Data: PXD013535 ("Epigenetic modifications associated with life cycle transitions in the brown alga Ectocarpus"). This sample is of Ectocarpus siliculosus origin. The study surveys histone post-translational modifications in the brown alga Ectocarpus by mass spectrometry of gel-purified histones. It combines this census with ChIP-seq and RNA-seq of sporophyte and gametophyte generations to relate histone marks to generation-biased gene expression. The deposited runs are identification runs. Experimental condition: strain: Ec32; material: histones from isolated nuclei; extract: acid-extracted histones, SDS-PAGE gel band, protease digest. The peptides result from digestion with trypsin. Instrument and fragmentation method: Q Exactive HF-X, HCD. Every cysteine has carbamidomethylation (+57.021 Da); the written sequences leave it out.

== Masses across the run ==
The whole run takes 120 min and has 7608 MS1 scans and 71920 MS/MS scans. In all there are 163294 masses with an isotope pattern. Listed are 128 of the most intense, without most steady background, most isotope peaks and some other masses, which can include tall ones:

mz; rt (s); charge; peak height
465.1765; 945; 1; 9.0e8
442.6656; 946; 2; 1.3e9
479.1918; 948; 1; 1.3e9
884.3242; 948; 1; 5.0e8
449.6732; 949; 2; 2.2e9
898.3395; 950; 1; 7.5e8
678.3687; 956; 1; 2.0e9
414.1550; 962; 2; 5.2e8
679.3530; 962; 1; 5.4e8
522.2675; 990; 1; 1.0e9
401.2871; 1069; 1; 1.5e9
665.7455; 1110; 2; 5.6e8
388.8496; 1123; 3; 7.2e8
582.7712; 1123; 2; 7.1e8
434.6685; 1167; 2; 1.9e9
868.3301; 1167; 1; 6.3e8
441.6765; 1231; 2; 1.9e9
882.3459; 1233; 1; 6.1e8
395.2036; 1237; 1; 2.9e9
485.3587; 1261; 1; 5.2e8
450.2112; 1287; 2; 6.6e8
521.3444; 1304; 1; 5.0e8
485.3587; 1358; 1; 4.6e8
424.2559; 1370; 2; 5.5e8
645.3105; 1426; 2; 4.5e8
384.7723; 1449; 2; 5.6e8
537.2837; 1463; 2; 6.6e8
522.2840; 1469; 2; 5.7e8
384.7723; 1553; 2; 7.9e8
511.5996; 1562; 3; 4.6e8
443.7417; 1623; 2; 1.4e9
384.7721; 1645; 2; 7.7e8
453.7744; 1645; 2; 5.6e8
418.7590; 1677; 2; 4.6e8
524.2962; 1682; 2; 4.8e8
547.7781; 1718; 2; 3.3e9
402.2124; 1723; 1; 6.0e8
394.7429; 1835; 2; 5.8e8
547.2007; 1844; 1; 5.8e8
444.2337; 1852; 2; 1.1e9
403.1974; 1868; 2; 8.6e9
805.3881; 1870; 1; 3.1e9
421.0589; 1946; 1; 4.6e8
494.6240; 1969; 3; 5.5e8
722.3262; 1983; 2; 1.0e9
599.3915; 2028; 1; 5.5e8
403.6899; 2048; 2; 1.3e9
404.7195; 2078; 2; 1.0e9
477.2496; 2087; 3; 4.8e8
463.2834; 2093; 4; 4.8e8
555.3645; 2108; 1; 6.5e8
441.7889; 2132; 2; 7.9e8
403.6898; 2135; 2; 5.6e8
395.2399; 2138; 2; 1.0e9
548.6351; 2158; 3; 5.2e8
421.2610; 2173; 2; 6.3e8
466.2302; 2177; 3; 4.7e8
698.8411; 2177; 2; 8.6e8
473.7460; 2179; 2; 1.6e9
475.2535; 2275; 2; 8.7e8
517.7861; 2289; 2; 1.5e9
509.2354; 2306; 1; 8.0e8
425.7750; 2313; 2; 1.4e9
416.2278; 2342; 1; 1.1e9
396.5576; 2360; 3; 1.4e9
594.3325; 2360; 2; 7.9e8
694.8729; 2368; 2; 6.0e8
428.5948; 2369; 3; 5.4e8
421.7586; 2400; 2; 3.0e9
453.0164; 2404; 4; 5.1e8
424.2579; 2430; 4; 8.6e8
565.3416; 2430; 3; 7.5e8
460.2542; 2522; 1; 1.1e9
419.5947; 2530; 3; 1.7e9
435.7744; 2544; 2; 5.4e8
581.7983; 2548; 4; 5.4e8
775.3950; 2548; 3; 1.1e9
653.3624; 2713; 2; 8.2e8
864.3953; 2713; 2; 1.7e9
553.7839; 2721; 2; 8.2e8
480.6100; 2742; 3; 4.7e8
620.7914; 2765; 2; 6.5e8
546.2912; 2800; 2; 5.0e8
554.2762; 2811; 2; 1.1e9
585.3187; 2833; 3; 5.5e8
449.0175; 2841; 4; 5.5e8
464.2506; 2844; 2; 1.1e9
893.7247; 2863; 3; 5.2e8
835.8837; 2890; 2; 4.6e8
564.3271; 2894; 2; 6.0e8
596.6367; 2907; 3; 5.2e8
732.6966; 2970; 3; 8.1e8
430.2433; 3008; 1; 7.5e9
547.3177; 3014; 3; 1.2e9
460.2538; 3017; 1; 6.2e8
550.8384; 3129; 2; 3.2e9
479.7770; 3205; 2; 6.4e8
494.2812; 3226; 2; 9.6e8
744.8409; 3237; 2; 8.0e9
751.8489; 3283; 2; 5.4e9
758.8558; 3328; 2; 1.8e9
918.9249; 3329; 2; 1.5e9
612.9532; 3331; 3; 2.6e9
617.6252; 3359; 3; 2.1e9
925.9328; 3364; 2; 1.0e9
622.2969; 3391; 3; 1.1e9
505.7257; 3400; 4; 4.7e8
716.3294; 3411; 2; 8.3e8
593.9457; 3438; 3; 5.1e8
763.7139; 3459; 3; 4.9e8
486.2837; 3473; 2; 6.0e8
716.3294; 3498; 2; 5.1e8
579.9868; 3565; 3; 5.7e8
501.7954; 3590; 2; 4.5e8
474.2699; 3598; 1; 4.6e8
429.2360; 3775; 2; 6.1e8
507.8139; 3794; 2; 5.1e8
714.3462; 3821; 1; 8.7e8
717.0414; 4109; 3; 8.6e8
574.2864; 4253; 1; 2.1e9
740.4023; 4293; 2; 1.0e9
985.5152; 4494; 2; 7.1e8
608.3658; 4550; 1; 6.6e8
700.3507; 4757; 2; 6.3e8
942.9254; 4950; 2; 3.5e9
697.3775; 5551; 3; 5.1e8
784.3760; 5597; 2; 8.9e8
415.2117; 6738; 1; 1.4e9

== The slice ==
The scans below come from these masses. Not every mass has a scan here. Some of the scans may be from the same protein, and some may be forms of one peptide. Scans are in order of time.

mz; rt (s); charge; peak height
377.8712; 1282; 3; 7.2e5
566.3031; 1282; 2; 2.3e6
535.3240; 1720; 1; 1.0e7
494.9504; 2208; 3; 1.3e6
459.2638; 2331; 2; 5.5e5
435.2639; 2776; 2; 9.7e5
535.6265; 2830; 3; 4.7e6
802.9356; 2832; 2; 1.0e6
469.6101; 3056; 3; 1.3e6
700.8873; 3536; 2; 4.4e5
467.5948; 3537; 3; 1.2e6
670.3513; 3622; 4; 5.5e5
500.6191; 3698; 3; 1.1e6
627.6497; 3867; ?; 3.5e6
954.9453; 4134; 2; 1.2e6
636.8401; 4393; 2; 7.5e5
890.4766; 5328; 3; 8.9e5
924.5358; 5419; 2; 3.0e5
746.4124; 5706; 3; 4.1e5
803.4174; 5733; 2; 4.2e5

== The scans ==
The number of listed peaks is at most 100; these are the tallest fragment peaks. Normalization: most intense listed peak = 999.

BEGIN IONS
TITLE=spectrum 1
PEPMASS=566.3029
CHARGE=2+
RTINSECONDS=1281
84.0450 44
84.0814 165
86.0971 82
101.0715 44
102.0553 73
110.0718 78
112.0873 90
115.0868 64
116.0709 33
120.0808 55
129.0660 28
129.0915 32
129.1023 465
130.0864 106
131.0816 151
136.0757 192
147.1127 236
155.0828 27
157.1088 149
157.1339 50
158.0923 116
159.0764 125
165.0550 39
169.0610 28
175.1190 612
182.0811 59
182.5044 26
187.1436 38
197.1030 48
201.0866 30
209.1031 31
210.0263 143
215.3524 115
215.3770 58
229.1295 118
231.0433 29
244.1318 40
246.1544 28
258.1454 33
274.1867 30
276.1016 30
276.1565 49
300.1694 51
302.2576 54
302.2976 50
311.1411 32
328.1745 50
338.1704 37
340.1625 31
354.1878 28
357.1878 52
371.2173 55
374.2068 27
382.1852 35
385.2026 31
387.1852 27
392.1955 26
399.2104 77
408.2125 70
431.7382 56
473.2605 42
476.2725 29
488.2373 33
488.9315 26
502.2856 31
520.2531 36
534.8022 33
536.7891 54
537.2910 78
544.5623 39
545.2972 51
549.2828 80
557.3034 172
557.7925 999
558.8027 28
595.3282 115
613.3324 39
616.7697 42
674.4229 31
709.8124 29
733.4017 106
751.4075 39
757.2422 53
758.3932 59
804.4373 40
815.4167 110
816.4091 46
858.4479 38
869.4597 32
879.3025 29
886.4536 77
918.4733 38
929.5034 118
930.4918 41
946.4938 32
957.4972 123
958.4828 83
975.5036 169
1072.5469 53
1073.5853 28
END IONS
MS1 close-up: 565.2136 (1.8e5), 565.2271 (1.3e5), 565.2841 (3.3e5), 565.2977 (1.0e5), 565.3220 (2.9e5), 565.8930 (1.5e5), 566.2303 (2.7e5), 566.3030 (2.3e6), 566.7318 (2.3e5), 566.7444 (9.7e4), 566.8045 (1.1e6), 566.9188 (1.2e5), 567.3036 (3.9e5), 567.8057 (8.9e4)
Marked peaks: y(1) +R 175.12; y(2) +A 246.15; y(7) 733.40; y(8) +A 804.44; y(9) +N 918.47; y(10) +G 975.50; b(3) +RGN 328.17; b(4) +A 399.21; b(6) +PV 595.33; b(7) +Y 758.39; b(8) +G 815.42; b(8)^2 408.21; b(9) +A 886.45; b(10) +A 957.50; y(1)-H2O 157.11; y(1)-NH3 158.09; y(2)-NH3 229.13; y(3)-NH3 300.17; y(4)-NH3 357.19; y(5)-NH3 520.25; y(10)-NH3 958.48; b(2)-NH3 197.10; b(4)-NH3 382.19; a(4) 371.22; p-H2O^2 557.30; p-NH3^2 557.79; int GA-CO 101.07; int GA 129.07; int GNAP 340.16; imm(R-NH3) 112.09; imm(Y) 136.08
Proposed peptides:
1) RGNAPVYGAAR (99%)

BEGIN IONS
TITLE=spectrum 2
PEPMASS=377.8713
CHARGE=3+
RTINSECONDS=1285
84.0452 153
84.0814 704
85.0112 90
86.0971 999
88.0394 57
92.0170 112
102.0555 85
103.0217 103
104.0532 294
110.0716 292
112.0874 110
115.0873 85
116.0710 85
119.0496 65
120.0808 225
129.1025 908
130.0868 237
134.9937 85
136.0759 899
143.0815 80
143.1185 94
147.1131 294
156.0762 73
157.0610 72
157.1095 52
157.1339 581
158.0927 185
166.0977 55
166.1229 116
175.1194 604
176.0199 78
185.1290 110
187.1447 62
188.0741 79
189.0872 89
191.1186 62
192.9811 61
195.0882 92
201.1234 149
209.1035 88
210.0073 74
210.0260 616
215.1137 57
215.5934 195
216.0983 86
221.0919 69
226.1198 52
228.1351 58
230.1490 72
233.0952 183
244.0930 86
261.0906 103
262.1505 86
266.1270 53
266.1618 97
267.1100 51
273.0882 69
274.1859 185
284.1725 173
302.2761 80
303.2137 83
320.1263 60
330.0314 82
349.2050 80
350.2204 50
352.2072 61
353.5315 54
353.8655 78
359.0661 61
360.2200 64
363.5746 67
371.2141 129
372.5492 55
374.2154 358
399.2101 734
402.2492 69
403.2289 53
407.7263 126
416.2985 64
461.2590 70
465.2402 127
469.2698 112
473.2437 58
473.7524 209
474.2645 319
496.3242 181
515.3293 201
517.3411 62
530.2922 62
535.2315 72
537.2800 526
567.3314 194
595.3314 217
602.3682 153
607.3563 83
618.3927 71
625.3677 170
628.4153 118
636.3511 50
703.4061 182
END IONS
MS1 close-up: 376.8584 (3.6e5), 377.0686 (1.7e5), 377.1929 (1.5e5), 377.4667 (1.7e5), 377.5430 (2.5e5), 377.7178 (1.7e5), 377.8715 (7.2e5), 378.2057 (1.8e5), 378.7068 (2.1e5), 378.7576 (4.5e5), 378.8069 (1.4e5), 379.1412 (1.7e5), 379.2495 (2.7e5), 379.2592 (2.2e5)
The same neutral mass as scan 1, in a different charge state and at about the same time. Recurring here: scan 1's b(4), b(6) and y(1).
Marked peaks: y(1) +R 175.12; y(4) +GAA 374.22; y(5) +Y 537.28; y(6) +V 636.35; b(4) 399.21; b(6) +PV 595.33; y(1)-H2O 157.11; y(1)-NH3 158.09; b(3)-NH3^2 156.08; a(4) 371.21; imm(R-NH3) 112.09; imm(Y) 136.08
Proposed peptides:
1) RGNAPVYGAAR (99%)

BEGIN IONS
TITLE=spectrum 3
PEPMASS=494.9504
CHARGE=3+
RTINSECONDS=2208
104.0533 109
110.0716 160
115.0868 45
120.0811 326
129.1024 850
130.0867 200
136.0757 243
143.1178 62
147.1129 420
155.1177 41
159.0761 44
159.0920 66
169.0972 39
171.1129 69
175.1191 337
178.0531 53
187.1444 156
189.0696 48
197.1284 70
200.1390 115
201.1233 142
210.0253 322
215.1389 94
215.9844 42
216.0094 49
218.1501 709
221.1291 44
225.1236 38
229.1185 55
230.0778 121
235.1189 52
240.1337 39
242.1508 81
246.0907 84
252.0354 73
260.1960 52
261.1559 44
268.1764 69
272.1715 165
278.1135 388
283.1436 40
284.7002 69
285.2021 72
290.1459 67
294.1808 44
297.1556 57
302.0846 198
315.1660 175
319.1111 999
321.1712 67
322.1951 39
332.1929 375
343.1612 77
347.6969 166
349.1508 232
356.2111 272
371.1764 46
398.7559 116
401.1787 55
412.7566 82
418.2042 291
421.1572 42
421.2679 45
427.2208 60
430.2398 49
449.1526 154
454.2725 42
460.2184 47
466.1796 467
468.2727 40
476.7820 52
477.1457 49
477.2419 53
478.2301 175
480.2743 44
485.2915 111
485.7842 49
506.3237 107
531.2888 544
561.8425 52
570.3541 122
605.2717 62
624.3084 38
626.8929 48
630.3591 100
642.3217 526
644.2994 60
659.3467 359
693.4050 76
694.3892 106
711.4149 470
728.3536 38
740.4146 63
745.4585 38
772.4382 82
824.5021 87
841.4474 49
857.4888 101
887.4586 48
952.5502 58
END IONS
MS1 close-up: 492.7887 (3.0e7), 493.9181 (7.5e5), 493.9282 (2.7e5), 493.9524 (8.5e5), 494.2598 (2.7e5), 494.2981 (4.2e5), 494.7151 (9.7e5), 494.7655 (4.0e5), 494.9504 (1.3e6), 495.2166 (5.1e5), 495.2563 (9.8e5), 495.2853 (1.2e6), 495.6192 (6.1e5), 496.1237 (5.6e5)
Marked peaks: y(1) +R 175.12; y(2) +D 290.15; y(3) +Q 418.20; y(4) +L 531.29; y(5) +Q 659.35; y(6) +I 772.44; y(7) +D 887.46; b(2) +KR 285.20; b(6) 711.41; b(6)^2 356.21; b(7) +I 824.50; b(7)^2 412.76; b(8) +Q 952.55; b(8)^2 476.78; y(3)-NH3 401.18; y(5)-NH3 642.32; y(5)-H2O^2 321.17; b(2)-NH3 268.18; b(6)-H2O 693.41; b(6)-NH3 694.39; b(6)-NH3^2 347.70; b(8)-NH3^2 468.27; int PTLD 427.22
Proposed peptides:
1) KRPTLDIQLQDR (99%)

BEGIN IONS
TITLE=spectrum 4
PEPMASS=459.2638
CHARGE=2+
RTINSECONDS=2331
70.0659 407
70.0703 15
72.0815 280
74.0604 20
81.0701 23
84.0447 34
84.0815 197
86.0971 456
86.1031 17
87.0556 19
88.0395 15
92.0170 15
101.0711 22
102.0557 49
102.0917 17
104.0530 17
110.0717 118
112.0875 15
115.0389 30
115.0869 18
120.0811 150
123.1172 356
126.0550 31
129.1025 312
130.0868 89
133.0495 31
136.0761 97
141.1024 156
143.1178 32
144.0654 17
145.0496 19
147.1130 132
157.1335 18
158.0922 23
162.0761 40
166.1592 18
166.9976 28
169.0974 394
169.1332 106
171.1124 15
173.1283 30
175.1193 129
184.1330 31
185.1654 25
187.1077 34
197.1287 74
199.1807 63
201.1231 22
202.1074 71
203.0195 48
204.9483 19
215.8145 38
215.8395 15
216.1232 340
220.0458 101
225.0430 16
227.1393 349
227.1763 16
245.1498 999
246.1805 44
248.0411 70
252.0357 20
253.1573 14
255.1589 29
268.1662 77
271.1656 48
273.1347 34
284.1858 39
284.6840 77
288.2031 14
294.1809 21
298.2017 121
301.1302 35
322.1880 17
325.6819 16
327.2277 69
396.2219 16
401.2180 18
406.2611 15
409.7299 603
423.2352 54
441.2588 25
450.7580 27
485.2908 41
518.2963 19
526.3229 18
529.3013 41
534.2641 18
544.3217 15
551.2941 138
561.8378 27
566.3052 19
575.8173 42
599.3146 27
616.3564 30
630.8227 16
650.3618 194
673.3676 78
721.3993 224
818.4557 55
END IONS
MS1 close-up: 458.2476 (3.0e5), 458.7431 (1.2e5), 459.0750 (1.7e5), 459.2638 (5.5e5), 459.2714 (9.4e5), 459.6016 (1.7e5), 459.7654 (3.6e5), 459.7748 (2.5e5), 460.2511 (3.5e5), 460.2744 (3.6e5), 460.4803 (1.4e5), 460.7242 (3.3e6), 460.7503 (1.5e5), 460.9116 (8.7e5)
Marked peaks: y(1) +R 175.12; y(2) +F 322.19; y(3) +T 423.24; y(4) +Q 551.29; y(5) +V 650.36; y(5)^2 325.68; y(6) +A 721.40; y(7) +P 818.46; y(7)^2 409.73; b(2) +VP 197.13; b(3) +A 268.17; y(1)-NH3 158.09; y(4)-NH3 534.26; y(7)-NH3^2 401.22; a(2) 169.13; int PAVQ 396.22; imm(P) 70.07; imm(V) 72.08; imm(T) 74.06; imm(Q-NH3) 84.04; imm(Q) 101.07; imm(R-NH3) 112.09; imm(F) 120.08
Proposed peptides:
1) VPAVQTFR (99%)

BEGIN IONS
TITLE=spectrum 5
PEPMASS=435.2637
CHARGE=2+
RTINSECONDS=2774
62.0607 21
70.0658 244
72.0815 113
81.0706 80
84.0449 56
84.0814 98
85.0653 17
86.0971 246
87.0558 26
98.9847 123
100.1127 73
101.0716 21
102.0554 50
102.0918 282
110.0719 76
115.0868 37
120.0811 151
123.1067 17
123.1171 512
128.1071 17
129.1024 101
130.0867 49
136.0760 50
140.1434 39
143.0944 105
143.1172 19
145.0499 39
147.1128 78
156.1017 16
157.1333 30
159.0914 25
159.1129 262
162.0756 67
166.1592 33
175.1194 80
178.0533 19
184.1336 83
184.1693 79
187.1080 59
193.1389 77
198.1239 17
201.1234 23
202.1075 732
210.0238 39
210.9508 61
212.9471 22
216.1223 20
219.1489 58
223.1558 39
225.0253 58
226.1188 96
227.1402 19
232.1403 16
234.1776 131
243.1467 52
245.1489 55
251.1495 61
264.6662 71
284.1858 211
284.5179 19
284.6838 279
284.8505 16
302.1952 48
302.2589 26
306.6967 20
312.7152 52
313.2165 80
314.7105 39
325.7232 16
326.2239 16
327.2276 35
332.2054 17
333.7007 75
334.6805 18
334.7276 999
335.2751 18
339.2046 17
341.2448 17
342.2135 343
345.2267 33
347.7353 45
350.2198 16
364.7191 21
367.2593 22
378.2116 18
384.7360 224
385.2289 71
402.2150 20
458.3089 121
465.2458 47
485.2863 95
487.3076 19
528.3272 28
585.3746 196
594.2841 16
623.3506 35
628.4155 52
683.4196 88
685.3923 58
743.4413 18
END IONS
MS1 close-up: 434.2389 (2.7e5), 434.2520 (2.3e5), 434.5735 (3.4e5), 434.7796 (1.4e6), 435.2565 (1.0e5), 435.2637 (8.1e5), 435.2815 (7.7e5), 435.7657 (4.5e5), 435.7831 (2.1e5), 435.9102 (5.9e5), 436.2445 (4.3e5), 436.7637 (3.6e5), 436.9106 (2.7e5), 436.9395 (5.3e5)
Marked peaks: y(1) +R 175.12; y(2) +G 232.14; y(3) +L 345.23; y(4) +L 458.31; y(6) +PQ 683.42; y(6)^2 342.21; b(2) +SV 187.11; y(6)-NH3^2 333.70; a(2) 159.11; imm(P) 70.07; imm(V) 72.08; imm(Q-NH3) 84.04; imm(L/I) 86.10; imm(Q) 101.07
Proposed peptides:
1) SVPQLLGR (50%)

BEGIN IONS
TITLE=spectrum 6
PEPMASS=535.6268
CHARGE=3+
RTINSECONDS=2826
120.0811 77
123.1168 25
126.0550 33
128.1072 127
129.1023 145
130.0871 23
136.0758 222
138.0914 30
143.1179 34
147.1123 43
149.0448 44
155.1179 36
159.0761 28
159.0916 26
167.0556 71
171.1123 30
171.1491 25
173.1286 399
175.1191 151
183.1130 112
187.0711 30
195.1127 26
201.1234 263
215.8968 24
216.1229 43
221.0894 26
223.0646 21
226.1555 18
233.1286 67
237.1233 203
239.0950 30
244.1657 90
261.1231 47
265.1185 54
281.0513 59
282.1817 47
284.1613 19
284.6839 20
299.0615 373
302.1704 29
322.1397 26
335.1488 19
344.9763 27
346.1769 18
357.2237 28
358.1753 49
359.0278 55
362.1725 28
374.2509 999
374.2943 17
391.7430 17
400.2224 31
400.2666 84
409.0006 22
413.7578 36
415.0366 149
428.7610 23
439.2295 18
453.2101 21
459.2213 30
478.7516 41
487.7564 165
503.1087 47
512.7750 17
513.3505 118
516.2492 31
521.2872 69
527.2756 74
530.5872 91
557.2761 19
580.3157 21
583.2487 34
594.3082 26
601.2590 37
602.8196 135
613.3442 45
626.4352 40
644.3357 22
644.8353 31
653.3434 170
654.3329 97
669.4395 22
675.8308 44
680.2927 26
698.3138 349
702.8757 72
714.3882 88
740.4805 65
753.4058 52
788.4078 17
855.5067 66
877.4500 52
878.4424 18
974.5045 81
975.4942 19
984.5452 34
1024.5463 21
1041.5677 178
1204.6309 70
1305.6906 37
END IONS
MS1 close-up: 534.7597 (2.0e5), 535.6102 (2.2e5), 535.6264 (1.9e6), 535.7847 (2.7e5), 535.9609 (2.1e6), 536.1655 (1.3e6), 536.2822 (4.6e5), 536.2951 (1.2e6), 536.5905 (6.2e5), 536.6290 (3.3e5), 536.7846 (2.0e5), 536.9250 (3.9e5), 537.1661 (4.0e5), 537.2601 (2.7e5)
Marked peaks: y(1) +K 147.11; y(2) +P 244.17; y(3) +R 400.27; y(4) +I 513.35; y(5) +L 626.44; y(6) +N 740.48; y(7) +D 855.51; y(8) +E 984.55; y(9) +G 1041.57; y(9)^2 521.29; y(10) +Y 1204.63; y(10)^2 602.82; y(11) +T 1305.69; y(11)^2 653.34; y(12)^2 +V 702.88; y(13)^2 +T 753.41; b(2) +VT 201.12; y(1)-H2O 129.10; y(1)-NH3 130.09; y(2)-H2O 226.16; y(9)-NH3 1024.55; y(9)-NH3^2 512.78; y(10)-NH3^2 594.31; y(11)-H2O^2 644.34; y(11)-NH3^2 644.84; b(2)-H2O 183.11; b(3)-H2O 282.18; a(2) 173.13; int TVT-H2O 284.16; int TVT 302.17; int TYG 322.14; imm(Y) 136.08
Proposed peptides:
1) VTVTYGEDNLIRPK (99%)

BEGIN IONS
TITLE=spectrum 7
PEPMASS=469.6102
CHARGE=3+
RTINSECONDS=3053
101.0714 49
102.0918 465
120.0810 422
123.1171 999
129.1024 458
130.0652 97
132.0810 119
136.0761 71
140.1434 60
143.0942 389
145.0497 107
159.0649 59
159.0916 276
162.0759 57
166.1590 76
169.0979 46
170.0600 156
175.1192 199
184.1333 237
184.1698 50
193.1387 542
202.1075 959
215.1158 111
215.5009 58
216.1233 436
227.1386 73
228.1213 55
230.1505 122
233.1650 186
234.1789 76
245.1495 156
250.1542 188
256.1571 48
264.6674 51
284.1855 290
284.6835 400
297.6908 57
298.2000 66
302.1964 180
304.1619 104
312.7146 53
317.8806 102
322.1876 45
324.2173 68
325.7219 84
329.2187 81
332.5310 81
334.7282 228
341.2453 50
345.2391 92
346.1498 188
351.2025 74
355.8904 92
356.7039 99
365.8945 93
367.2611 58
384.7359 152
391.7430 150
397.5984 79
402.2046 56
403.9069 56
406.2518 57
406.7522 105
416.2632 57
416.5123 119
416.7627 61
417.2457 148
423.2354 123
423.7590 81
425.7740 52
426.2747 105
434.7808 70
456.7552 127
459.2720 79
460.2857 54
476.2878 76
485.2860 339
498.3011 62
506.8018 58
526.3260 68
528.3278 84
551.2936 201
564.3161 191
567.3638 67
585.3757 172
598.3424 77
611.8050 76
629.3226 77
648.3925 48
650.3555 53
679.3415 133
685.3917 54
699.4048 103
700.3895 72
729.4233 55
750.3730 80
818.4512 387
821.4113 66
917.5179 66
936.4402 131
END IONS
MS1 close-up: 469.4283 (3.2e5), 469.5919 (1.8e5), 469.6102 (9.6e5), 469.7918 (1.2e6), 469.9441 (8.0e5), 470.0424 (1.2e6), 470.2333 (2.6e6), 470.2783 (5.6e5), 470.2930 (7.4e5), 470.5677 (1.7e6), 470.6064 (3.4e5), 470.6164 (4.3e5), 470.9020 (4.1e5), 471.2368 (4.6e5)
Compared with scan 4, this peptide measures about 489.30 Da heavier. The peaks in common include that scan's y(1), y(2), y(3), y(4) and y(7).
Marked peaks: y(1) +R 175.12; y(2) +F 322.19; y(3) +T 423.24; y(4) +Q 551.29; y(7) +PAV 818.45; y(8) +V 917.52; a(2) 233.17; imm(Q) 101.07; imm(F) 120.08
Proposed peptides:
1) IFTKVPAVQTFR (90%)
Apparently also in the isolation window: WTGKDAADFIER (3+, m/z 470.23): y(2) 304.16; y(3) 417.25; y(4) 564.32; y(5) 679.34; y(6) 750.37; y(7) 821.41; y(8) 936.44

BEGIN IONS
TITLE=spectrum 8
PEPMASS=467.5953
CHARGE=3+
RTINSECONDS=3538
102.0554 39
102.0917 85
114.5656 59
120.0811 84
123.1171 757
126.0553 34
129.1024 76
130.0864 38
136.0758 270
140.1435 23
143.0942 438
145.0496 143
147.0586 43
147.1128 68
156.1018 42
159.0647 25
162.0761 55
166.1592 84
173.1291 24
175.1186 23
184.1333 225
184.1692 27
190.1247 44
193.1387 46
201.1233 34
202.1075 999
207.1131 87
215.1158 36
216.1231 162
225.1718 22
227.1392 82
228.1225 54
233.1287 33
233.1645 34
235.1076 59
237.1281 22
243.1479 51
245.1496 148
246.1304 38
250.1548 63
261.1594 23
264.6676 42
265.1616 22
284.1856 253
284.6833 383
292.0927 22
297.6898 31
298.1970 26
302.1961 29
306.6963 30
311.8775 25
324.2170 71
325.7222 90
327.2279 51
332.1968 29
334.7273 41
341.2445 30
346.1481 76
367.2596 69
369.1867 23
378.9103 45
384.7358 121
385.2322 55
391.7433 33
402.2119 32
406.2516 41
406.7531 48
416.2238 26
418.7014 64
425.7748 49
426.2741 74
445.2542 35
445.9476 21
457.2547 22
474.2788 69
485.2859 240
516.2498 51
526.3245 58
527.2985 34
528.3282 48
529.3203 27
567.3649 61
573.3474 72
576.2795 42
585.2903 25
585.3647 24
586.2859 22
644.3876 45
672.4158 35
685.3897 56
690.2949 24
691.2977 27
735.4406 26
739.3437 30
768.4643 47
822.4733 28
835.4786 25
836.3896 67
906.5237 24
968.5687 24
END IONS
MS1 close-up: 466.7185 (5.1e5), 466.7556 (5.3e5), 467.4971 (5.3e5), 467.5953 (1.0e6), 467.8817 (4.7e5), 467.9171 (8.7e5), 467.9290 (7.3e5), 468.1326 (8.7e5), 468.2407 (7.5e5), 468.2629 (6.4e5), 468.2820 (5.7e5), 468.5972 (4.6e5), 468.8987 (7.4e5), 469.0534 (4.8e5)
Marked peaks: y(1) +K 147.11; y(4) +GNR 474.28; y(5) +V 573.35; y(6) +V 672.42; y(7) +Y 835.48; y(8) +A 906.52; y(9)^2 +F 527.30; b(2) +YA 235.11; y(1)-H2O 129.10; y(1)-NH3 130.09; y(4)-NH3 457.25; a(2) 207.11; imm(F) 120.08; imm(Y) 136.08
Proposed peptides:
1) YAIFAYVVGNRK (90%)

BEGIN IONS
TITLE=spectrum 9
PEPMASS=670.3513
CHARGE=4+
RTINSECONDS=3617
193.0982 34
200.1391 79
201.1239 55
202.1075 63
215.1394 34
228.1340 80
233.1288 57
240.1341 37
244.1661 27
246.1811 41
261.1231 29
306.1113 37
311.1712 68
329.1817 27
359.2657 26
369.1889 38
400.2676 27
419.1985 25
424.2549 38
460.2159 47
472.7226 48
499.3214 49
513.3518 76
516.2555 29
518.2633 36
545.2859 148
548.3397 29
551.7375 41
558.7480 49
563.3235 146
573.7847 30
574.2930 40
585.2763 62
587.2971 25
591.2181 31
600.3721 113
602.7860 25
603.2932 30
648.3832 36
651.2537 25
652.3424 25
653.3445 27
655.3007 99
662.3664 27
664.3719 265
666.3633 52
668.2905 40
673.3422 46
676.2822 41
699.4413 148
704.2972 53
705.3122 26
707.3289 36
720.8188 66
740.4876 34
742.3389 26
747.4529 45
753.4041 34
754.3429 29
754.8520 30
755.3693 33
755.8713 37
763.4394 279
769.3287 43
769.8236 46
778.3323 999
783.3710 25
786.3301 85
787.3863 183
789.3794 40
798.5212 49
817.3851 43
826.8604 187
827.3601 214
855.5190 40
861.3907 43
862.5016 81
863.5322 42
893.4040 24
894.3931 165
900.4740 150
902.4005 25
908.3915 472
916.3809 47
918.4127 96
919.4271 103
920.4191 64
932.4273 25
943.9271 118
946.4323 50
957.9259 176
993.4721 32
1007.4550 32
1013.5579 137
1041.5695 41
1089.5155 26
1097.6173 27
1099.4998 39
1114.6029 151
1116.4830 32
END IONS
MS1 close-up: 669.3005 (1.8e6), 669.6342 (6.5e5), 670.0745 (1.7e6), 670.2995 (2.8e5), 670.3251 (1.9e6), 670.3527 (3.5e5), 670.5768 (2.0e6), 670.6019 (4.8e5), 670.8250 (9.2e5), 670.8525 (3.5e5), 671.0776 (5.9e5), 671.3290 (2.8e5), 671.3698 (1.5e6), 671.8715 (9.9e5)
Compared with scan 6, the neutral mass is about 1073.52 Da heavier. Shared peaks include that scan's y(2), y(3), y(4), y(9), y(11)^2 and y(13)^2.
Marked peaks: y(2) +PK 244.17; y(3) +R 400.27; y(4) +I 513.35; y(9) 1041.57; y(11)^2 +TY 653.34; y(13)^2 +TV 753.40; b(5) 591.22; b(7) +II 817.39; b(8) +E 946.43; b(10)^2 +KV 587.30
Proposed peptides:
1) M[Oxidation]RDGDIIEKVTVTYGEDNLIRPK (90%)
Apparently also in the isolation window: GYFEDRRPSSNMDPYVVTGM[Oxidation]IVK (4+, m/z 670.07): y(2) 246.18; y(3) 359.27; y(5) 563.32; y(6) 664.37; y(7) 763.44

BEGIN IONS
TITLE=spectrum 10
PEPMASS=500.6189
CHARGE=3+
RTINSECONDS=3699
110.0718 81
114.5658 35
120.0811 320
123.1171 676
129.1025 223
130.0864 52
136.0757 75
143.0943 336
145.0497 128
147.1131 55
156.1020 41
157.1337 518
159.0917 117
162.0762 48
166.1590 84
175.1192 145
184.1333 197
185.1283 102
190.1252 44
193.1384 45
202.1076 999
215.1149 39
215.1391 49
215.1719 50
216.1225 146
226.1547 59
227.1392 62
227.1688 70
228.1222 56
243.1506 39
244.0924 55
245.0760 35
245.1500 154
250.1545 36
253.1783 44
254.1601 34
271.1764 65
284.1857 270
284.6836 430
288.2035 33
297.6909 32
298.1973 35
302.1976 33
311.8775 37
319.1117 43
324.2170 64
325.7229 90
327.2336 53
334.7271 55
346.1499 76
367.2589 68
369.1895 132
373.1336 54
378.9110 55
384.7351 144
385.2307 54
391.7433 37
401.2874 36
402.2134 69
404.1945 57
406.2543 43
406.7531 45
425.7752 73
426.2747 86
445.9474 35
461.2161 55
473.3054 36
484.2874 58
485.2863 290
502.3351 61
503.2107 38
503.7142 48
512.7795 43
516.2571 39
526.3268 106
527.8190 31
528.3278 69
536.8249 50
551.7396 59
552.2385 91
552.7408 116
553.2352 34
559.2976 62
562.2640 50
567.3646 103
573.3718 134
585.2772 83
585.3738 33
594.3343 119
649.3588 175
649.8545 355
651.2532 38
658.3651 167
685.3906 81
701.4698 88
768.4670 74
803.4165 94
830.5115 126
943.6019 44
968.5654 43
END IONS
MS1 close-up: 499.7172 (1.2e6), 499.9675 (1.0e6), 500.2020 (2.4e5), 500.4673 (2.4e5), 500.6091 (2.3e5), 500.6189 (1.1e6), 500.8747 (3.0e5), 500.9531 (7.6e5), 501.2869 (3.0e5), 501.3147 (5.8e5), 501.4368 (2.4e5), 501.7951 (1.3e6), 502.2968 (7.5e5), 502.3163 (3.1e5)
Marked peaks: y(1) +R 175.12; y(2) +L 288.20; y(3) +I 401.29; y(4) +T 502.34; y(5) +A 573.37; y(6) +K 701.47; y(7) +E 830.51; y(8) +I 943.60; y(9)^2 +E 536.82; y(10)^2 +D 594.33; y(11)^2 +Q 658.37; b(2) +AI 185.13; y(2)-NH3 271.18; y(7)-H2O^2 406.75; y(9)-H2O^2 527.82; y(11)-H2O^2 649.36; y(11)-NH3^2 649.85; a(2) 157.13; int QDE 373.13
Proposed peptides:
1) AIQDEIEKATILR (99%)

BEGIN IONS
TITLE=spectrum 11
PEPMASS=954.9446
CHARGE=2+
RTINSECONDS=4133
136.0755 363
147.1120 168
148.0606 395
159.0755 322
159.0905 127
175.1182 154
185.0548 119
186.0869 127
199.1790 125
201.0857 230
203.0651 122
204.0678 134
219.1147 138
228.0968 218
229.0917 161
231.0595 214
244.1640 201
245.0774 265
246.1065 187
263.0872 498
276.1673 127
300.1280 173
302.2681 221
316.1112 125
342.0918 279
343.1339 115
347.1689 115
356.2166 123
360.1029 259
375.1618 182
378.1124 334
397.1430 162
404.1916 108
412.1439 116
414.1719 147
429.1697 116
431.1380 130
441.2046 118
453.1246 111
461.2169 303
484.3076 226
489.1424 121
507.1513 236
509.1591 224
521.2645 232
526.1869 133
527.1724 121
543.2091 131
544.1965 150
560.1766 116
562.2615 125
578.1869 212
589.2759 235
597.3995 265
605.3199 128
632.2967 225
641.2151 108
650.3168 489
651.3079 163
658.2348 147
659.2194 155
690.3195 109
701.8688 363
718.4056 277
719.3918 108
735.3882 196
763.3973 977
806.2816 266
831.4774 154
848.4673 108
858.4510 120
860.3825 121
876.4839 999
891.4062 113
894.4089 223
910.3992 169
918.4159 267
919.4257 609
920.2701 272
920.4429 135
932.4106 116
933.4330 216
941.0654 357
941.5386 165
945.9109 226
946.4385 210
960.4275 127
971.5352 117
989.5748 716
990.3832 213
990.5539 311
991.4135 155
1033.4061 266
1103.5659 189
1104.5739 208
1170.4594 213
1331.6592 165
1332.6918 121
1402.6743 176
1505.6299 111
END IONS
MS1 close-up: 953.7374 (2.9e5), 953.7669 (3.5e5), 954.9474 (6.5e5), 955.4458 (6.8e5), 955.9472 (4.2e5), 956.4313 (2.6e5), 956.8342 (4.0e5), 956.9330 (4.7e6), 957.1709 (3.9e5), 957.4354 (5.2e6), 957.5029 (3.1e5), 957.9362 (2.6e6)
Marked peaks: y(1) +E 148.06; y(2) +D 263.09; y(3) +D 378.11; y(4) +E 507.15; y(5) +A 578.19; y(8) +GGN 806.28; y(10) +LN 1033.41; b(2) +SA 159.08; b(3) +S 246.11; b(5) +FK 521.26; b(6) +E 650.32; b(7) +L 763.40; b(8) +L 876.48; b(9) +L 989.57; b(14)^2 701.87; y(2)-H2O 245.08; y(3)-H2O 360.10; y(4)-H2O 489.14; y(5)-H2O 560.18; b(3)-H2O 228.10; b(4)-H2O 375.16; b(6)-H2O 632.30; p-NH3^2 946.44; int NGG 229.09; int GGNA 300.13; int AED 316.11; int NGGN 343.13; int ELL 356.22; int AEDD 431.14
Proposed peptides:
1) SASFKELLLNGGNAEDDE (99%)

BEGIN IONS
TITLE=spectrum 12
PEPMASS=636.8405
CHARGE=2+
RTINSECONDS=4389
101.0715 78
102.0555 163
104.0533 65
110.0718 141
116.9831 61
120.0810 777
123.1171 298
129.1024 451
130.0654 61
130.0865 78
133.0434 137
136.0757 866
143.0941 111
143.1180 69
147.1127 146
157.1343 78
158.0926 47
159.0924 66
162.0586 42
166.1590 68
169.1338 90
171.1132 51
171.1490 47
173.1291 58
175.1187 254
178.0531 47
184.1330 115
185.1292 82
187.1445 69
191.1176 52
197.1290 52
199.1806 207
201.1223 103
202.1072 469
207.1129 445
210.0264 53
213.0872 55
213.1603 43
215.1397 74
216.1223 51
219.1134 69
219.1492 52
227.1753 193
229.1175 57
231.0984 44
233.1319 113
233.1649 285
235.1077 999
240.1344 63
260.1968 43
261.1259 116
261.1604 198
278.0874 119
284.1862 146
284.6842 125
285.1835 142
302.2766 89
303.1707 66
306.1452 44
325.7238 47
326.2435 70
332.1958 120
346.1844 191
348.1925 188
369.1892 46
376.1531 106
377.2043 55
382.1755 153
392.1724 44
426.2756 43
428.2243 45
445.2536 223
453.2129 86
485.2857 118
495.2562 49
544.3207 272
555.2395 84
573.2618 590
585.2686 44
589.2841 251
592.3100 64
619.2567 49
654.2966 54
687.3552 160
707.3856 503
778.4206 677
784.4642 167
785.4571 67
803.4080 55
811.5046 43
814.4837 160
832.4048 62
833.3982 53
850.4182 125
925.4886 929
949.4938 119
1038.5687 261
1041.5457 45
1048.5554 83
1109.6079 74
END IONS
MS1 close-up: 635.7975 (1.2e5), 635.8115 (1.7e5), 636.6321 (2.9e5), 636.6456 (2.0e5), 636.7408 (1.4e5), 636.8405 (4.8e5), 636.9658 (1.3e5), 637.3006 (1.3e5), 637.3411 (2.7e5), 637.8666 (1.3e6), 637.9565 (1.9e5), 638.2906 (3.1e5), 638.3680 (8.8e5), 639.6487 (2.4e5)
Compared with scan 8, the neutral mass is about 128.10 Da lighter. Shared peaks include that scan's b(2). Shifted by that mass: scan 8's y(4) to 346.18 (y(3) here), y(5) to 445.25 (y(4) here), y(6) to 544.32 (y(5) here), y(7) to 707.39 (y(6) here), y(8) to 778.42 (y(7) here).
Marked peaks: y(1) +R 175.12; y(3) +GN 346.18; y(4) +V 445.25; y(5) +V 544.32; y(6) +Y 707.39; y(7) +A 778.42; y(8) +F 925.49; y(9) +I 1038.57; y(10) +A 1109.61; b(2) +YA 235.11; b(3) +I 348.19; b(4) +F 495.26; y(1)-NH3 158.09; y(4)-NH3 428.22; a(2) 207.11; int AI-CO 157.13; int AI 185.13; int FA-CO 191.12; int FA 219.11; int IF-CO 233.16; int IF 261.16; int AIF 332.20; int FAY 382.18; imm(F) 120.08; imm(Y) 136.08
Proposed peptides:
1) YAIFAYVVGNR (99%)

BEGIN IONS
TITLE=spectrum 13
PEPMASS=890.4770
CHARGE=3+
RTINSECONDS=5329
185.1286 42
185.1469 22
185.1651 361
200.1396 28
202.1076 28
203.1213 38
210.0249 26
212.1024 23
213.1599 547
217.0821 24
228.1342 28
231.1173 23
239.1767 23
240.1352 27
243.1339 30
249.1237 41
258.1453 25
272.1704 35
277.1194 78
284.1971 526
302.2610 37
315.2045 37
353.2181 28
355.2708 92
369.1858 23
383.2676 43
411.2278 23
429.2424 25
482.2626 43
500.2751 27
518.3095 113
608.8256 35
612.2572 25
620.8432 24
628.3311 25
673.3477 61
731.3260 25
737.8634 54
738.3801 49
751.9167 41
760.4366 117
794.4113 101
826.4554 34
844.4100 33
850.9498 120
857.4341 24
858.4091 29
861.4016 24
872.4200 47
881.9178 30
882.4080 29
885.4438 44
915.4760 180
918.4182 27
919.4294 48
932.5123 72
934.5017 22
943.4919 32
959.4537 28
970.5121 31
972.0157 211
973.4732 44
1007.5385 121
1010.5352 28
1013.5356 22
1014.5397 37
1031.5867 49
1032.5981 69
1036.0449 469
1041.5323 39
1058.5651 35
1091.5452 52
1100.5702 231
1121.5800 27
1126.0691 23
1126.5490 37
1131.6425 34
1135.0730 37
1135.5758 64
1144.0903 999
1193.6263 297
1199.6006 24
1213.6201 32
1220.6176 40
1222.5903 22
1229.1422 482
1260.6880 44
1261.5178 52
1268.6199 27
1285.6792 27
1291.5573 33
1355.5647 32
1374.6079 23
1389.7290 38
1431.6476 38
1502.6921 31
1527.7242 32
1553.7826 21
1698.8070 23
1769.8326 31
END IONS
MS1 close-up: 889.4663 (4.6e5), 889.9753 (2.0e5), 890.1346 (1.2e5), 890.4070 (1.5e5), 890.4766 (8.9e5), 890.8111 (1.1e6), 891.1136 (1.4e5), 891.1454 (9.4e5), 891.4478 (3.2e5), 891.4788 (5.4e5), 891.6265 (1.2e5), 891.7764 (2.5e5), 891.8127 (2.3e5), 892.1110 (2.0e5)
Marked peaks: y(4) 518.31; y(6) +IE 760.44; y(10)^2 608.83; y(11)^2 +E 673.35; y(12)^2 +E 737.86; y(13)^2 +L 794.41; y(14)^2 +I 850.95; y(15)^2 +E 915.48; y(16)^2 +L 972.02; y(17)^2 +A 1007.54; y(18)^2 +G 1036.04; y(19)^2 +E 1100.57; y(20)^2 +S 1144.09; y(21)^2 +V 1193.63; y(22)^2 +A 1229.14; y(23)^2 +L 1285.68; b(2) +VL 213.16; b(3) +A 284.20; b(4) +V 383.27; y(20)-H2O^2 1135.07; y(20)-NH3^2 1135.58; y(22)-NH3^2 1220.62; a(2) 185.17; a(4) 355.27; int LA 185.13; int SE 217.08; int AVS-H2O 240.14; int LE 243.13; int AVS 258.15
Proposed peptides:
1) VLAVSEGALEILEEQRGDIEPVFR (99%)

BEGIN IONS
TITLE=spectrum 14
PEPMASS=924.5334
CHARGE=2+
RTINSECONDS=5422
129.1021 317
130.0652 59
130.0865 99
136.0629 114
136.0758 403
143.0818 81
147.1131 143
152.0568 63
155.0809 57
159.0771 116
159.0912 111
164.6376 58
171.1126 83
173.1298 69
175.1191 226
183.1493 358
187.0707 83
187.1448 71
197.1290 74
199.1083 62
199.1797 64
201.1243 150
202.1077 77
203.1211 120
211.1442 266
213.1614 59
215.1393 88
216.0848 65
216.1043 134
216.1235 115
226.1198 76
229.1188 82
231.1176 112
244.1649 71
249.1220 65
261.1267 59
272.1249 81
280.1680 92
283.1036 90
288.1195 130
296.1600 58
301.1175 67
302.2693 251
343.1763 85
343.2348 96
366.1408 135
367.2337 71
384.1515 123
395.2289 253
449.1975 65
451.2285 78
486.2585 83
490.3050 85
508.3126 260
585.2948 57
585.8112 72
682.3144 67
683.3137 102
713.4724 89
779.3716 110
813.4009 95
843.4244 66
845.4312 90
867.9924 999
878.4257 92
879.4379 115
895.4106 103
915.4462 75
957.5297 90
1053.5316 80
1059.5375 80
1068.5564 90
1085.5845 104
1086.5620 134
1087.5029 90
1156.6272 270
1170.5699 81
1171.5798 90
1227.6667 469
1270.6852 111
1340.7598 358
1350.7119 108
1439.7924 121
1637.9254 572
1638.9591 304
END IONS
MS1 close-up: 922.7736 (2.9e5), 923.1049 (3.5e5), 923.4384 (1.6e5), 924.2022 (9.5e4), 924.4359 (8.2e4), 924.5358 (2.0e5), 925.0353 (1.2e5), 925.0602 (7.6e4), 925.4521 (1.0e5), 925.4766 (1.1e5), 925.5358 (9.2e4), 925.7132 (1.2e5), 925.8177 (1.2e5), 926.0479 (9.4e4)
Marked peaks: y(1) +R 175.12; y(7) 713.47; y(9) +ED 957.53; y(10) +Q 1085.58; y(11) +A 1156.63; y(12) +A 1227.67; y(13) +L 1340.76; y(16) +PTV 1637.93; y(17)^2 +P 867.99; b(2) +LP 211.14; b(5) +PTV 508.31; y(10)-NH3 1068.56; b(5)-H2O 490.31; a(2) 183.15; int PPT 296.16; int PPTV 395.23
Proposed peptides:
1) LPPTVLAAQEDALLALGR (99%)

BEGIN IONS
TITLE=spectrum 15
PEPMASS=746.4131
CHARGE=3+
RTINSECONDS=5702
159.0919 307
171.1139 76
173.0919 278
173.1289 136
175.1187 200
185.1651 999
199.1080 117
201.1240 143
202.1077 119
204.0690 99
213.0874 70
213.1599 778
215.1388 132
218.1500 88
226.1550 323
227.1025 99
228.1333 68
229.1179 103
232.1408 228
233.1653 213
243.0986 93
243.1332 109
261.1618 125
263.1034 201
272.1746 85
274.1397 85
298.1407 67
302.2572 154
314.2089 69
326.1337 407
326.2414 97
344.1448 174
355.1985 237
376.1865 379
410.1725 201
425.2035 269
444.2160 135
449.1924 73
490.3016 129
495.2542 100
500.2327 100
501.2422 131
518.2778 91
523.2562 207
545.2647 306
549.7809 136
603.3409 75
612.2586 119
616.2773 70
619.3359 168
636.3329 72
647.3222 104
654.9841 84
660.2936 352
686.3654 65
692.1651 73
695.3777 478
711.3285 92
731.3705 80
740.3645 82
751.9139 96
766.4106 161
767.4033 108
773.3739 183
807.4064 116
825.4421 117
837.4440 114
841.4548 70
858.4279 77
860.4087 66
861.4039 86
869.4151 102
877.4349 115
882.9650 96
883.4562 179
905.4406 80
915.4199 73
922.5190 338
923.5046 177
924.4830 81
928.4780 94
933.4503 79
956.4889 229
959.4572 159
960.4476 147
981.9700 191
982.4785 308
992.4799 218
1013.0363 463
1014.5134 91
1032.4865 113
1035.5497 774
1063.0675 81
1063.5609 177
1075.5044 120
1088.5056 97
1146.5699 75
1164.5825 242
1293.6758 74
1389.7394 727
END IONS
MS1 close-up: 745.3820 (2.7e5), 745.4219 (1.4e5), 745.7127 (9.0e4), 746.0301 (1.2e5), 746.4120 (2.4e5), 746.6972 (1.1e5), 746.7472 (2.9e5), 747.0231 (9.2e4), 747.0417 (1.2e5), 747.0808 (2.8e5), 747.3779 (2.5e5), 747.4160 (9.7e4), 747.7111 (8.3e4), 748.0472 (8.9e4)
Marked peaks: y(1) +R 175.12; y(4) +TTL 490.30; y(5) +E 619.34; y(6) +F 766.41; y(7) +A 837.44; y(9) +PT 1035.55; y(9)^2 518.28; y(10) +E 1164.58; y(12) +PK 1389.74; y(12)^2 695.38; y(13)^2 +L 751.91; y(14)^2 +F 825.44; y(15)^2 +D 882.97; y(16)^2 +F 956.49; y(17)^2 +L 1013.04; b(2) +LV 213.16; b(3) +L 326.24; y(10)-H2O 1146.57; y(12)-H2O^2 686.37; a(2) 185.17; int PKE 355.20; int LFD 376.19; int FDF 410.17; int LFDF 523.26
Proposed peptides:
1) LVLFDFLPKEPTAFETTLR (99%)

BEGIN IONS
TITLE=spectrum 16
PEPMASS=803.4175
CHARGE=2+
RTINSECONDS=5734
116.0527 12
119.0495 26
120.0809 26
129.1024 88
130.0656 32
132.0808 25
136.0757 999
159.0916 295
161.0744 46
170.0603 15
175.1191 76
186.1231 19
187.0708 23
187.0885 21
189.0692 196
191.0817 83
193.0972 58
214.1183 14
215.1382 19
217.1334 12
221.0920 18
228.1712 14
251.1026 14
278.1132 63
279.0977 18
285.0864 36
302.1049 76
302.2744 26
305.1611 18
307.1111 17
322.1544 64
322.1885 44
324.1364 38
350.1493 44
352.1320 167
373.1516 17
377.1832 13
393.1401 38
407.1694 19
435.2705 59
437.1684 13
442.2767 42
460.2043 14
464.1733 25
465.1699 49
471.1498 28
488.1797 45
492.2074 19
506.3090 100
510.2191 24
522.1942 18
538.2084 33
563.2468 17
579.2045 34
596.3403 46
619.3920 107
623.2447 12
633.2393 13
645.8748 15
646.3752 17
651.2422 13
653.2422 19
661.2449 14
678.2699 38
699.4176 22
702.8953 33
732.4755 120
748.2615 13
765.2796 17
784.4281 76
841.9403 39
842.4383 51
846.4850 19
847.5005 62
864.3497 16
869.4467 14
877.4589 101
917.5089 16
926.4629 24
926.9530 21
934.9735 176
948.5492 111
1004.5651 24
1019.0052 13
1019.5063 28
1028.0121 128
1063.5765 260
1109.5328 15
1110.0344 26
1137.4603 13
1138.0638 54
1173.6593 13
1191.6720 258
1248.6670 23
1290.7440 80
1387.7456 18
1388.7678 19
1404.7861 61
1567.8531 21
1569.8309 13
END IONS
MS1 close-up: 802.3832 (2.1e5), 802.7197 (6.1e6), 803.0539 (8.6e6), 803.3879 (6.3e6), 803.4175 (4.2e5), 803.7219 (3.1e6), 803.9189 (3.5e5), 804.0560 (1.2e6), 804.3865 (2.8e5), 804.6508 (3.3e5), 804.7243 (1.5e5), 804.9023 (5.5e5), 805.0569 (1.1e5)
Marked peaks: y(1) +R 175.12; y(4) +PGI 442.28; y(7) +SGI 699.42; y(8) +F 846.49; y(9) +A 917.51; y(10) +S 1004.57; y(12) +PF 1248.67; a(2) 215.14; imm(F) 120.08
Proposed peptides:
1) EIDPFSAFSGIPGIR (90%)
Apparently also in the isolation window: MGYWDADYNVKDTDILALFR (3+, m/z 802.72): b(2) 189.07; y(2) 322.19; b(3) 352.13; y(3) 435.27; y(4) 506.31; b(4) 538.21; y(5) 619.39; b(5) 653.24; y(6) 732.48; y(7) 847.50; y(8) 948.55; y(9) 1063.58; y(10) 1191.67; y(11) 1290.74; y(12) 1404.79; y(13) 1567.85

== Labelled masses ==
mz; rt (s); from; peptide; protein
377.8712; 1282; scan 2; RGNAPVYGAAR; peptidylprolyl isomerase (D8LI28)
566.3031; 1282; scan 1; RGNAPVYGAAR; peptidylprolyl isomerase (D8LI28)
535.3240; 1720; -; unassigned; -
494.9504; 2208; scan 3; KRPTLDIQLQDR; Uncharacterized protein (D8LN65)
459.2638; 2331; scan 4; VPAVQTFR; peptidylprolyl isomerase (D8LI28)
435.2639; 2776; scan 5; SVPQLLGR (only a guess); peptidylprolyl isomerase (D8LI28), if the peptide is right
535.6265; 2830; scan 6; VTVTYGEDNLIRPK; peptidylprolyl isomerase (D8LI28)
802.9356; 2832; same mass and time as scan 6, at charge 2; VTVTYGEDNLIRPK; peptidylprolyl isomerase (D8LI28)
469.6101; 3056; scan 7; IFTKVPAVQTFR; peptidylprolyl isomerase (D8LI28)
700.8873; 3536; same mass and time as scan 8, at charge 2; YAIFAYVVGNRK; peptidylprolyl isomerase (D8LI28)
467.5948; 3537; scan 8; YAIFAYVVGNRK; peptidylprolyl isomerase (D8LI28)
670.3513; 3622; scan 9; M[Oxidation]RDGDIIEKVTVTYGEDNLIRPK; peptidylprolyl isomerase (D8LI28)
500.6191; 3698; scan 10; AIQDEIEKATILR; peptidylprolyl isomerase (D8LI28)
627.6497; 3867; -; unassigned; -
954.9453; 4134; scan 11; SASFKELLLNGGNAEDDE; peptidylprolyl isomerase (D8LI28)
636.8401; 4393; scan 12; YAIFAYVVGNR; peptidylprolyl isomerase (D8LI28)
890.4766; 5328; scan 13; VLAVSEGALEILEEQRGDIEPVFR; peptidylprolyl isomerase (D8LI28)
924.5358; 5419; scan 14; LPPTVLAAQEDALLALGR; peptidylprolyl isomerase (D8LI28)
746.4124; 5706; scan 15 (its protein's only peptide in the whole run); LVLFDFLPKEPTAFETTLR; Uncharacterized protein (D7G7T2) (rests on one peptide)
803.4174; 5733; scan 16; EIDPFSAFSGIPGIR; Uncharacterized protein (D8LN65)

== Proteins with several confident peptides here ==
- Scans 1, 2, 4, 6, 7, 8, 9, 10, 11, 12, 13 and 14: 11 peptides of peptidylprolyl isomerase (Esi_0201_0031, D8LI28). These scans cover residues 64-76, 104-127, 164-181, 315-325, 329-340, 387-398 and 403-443 of its 443 residues. Scan 5 may belong here too.
- Scans 3 and 16: 2 peptides of Uncharacterized protein (Esi_0043_0110, D8LN65). These scans cover residues 112-126 and 258-269 of its 396 residues.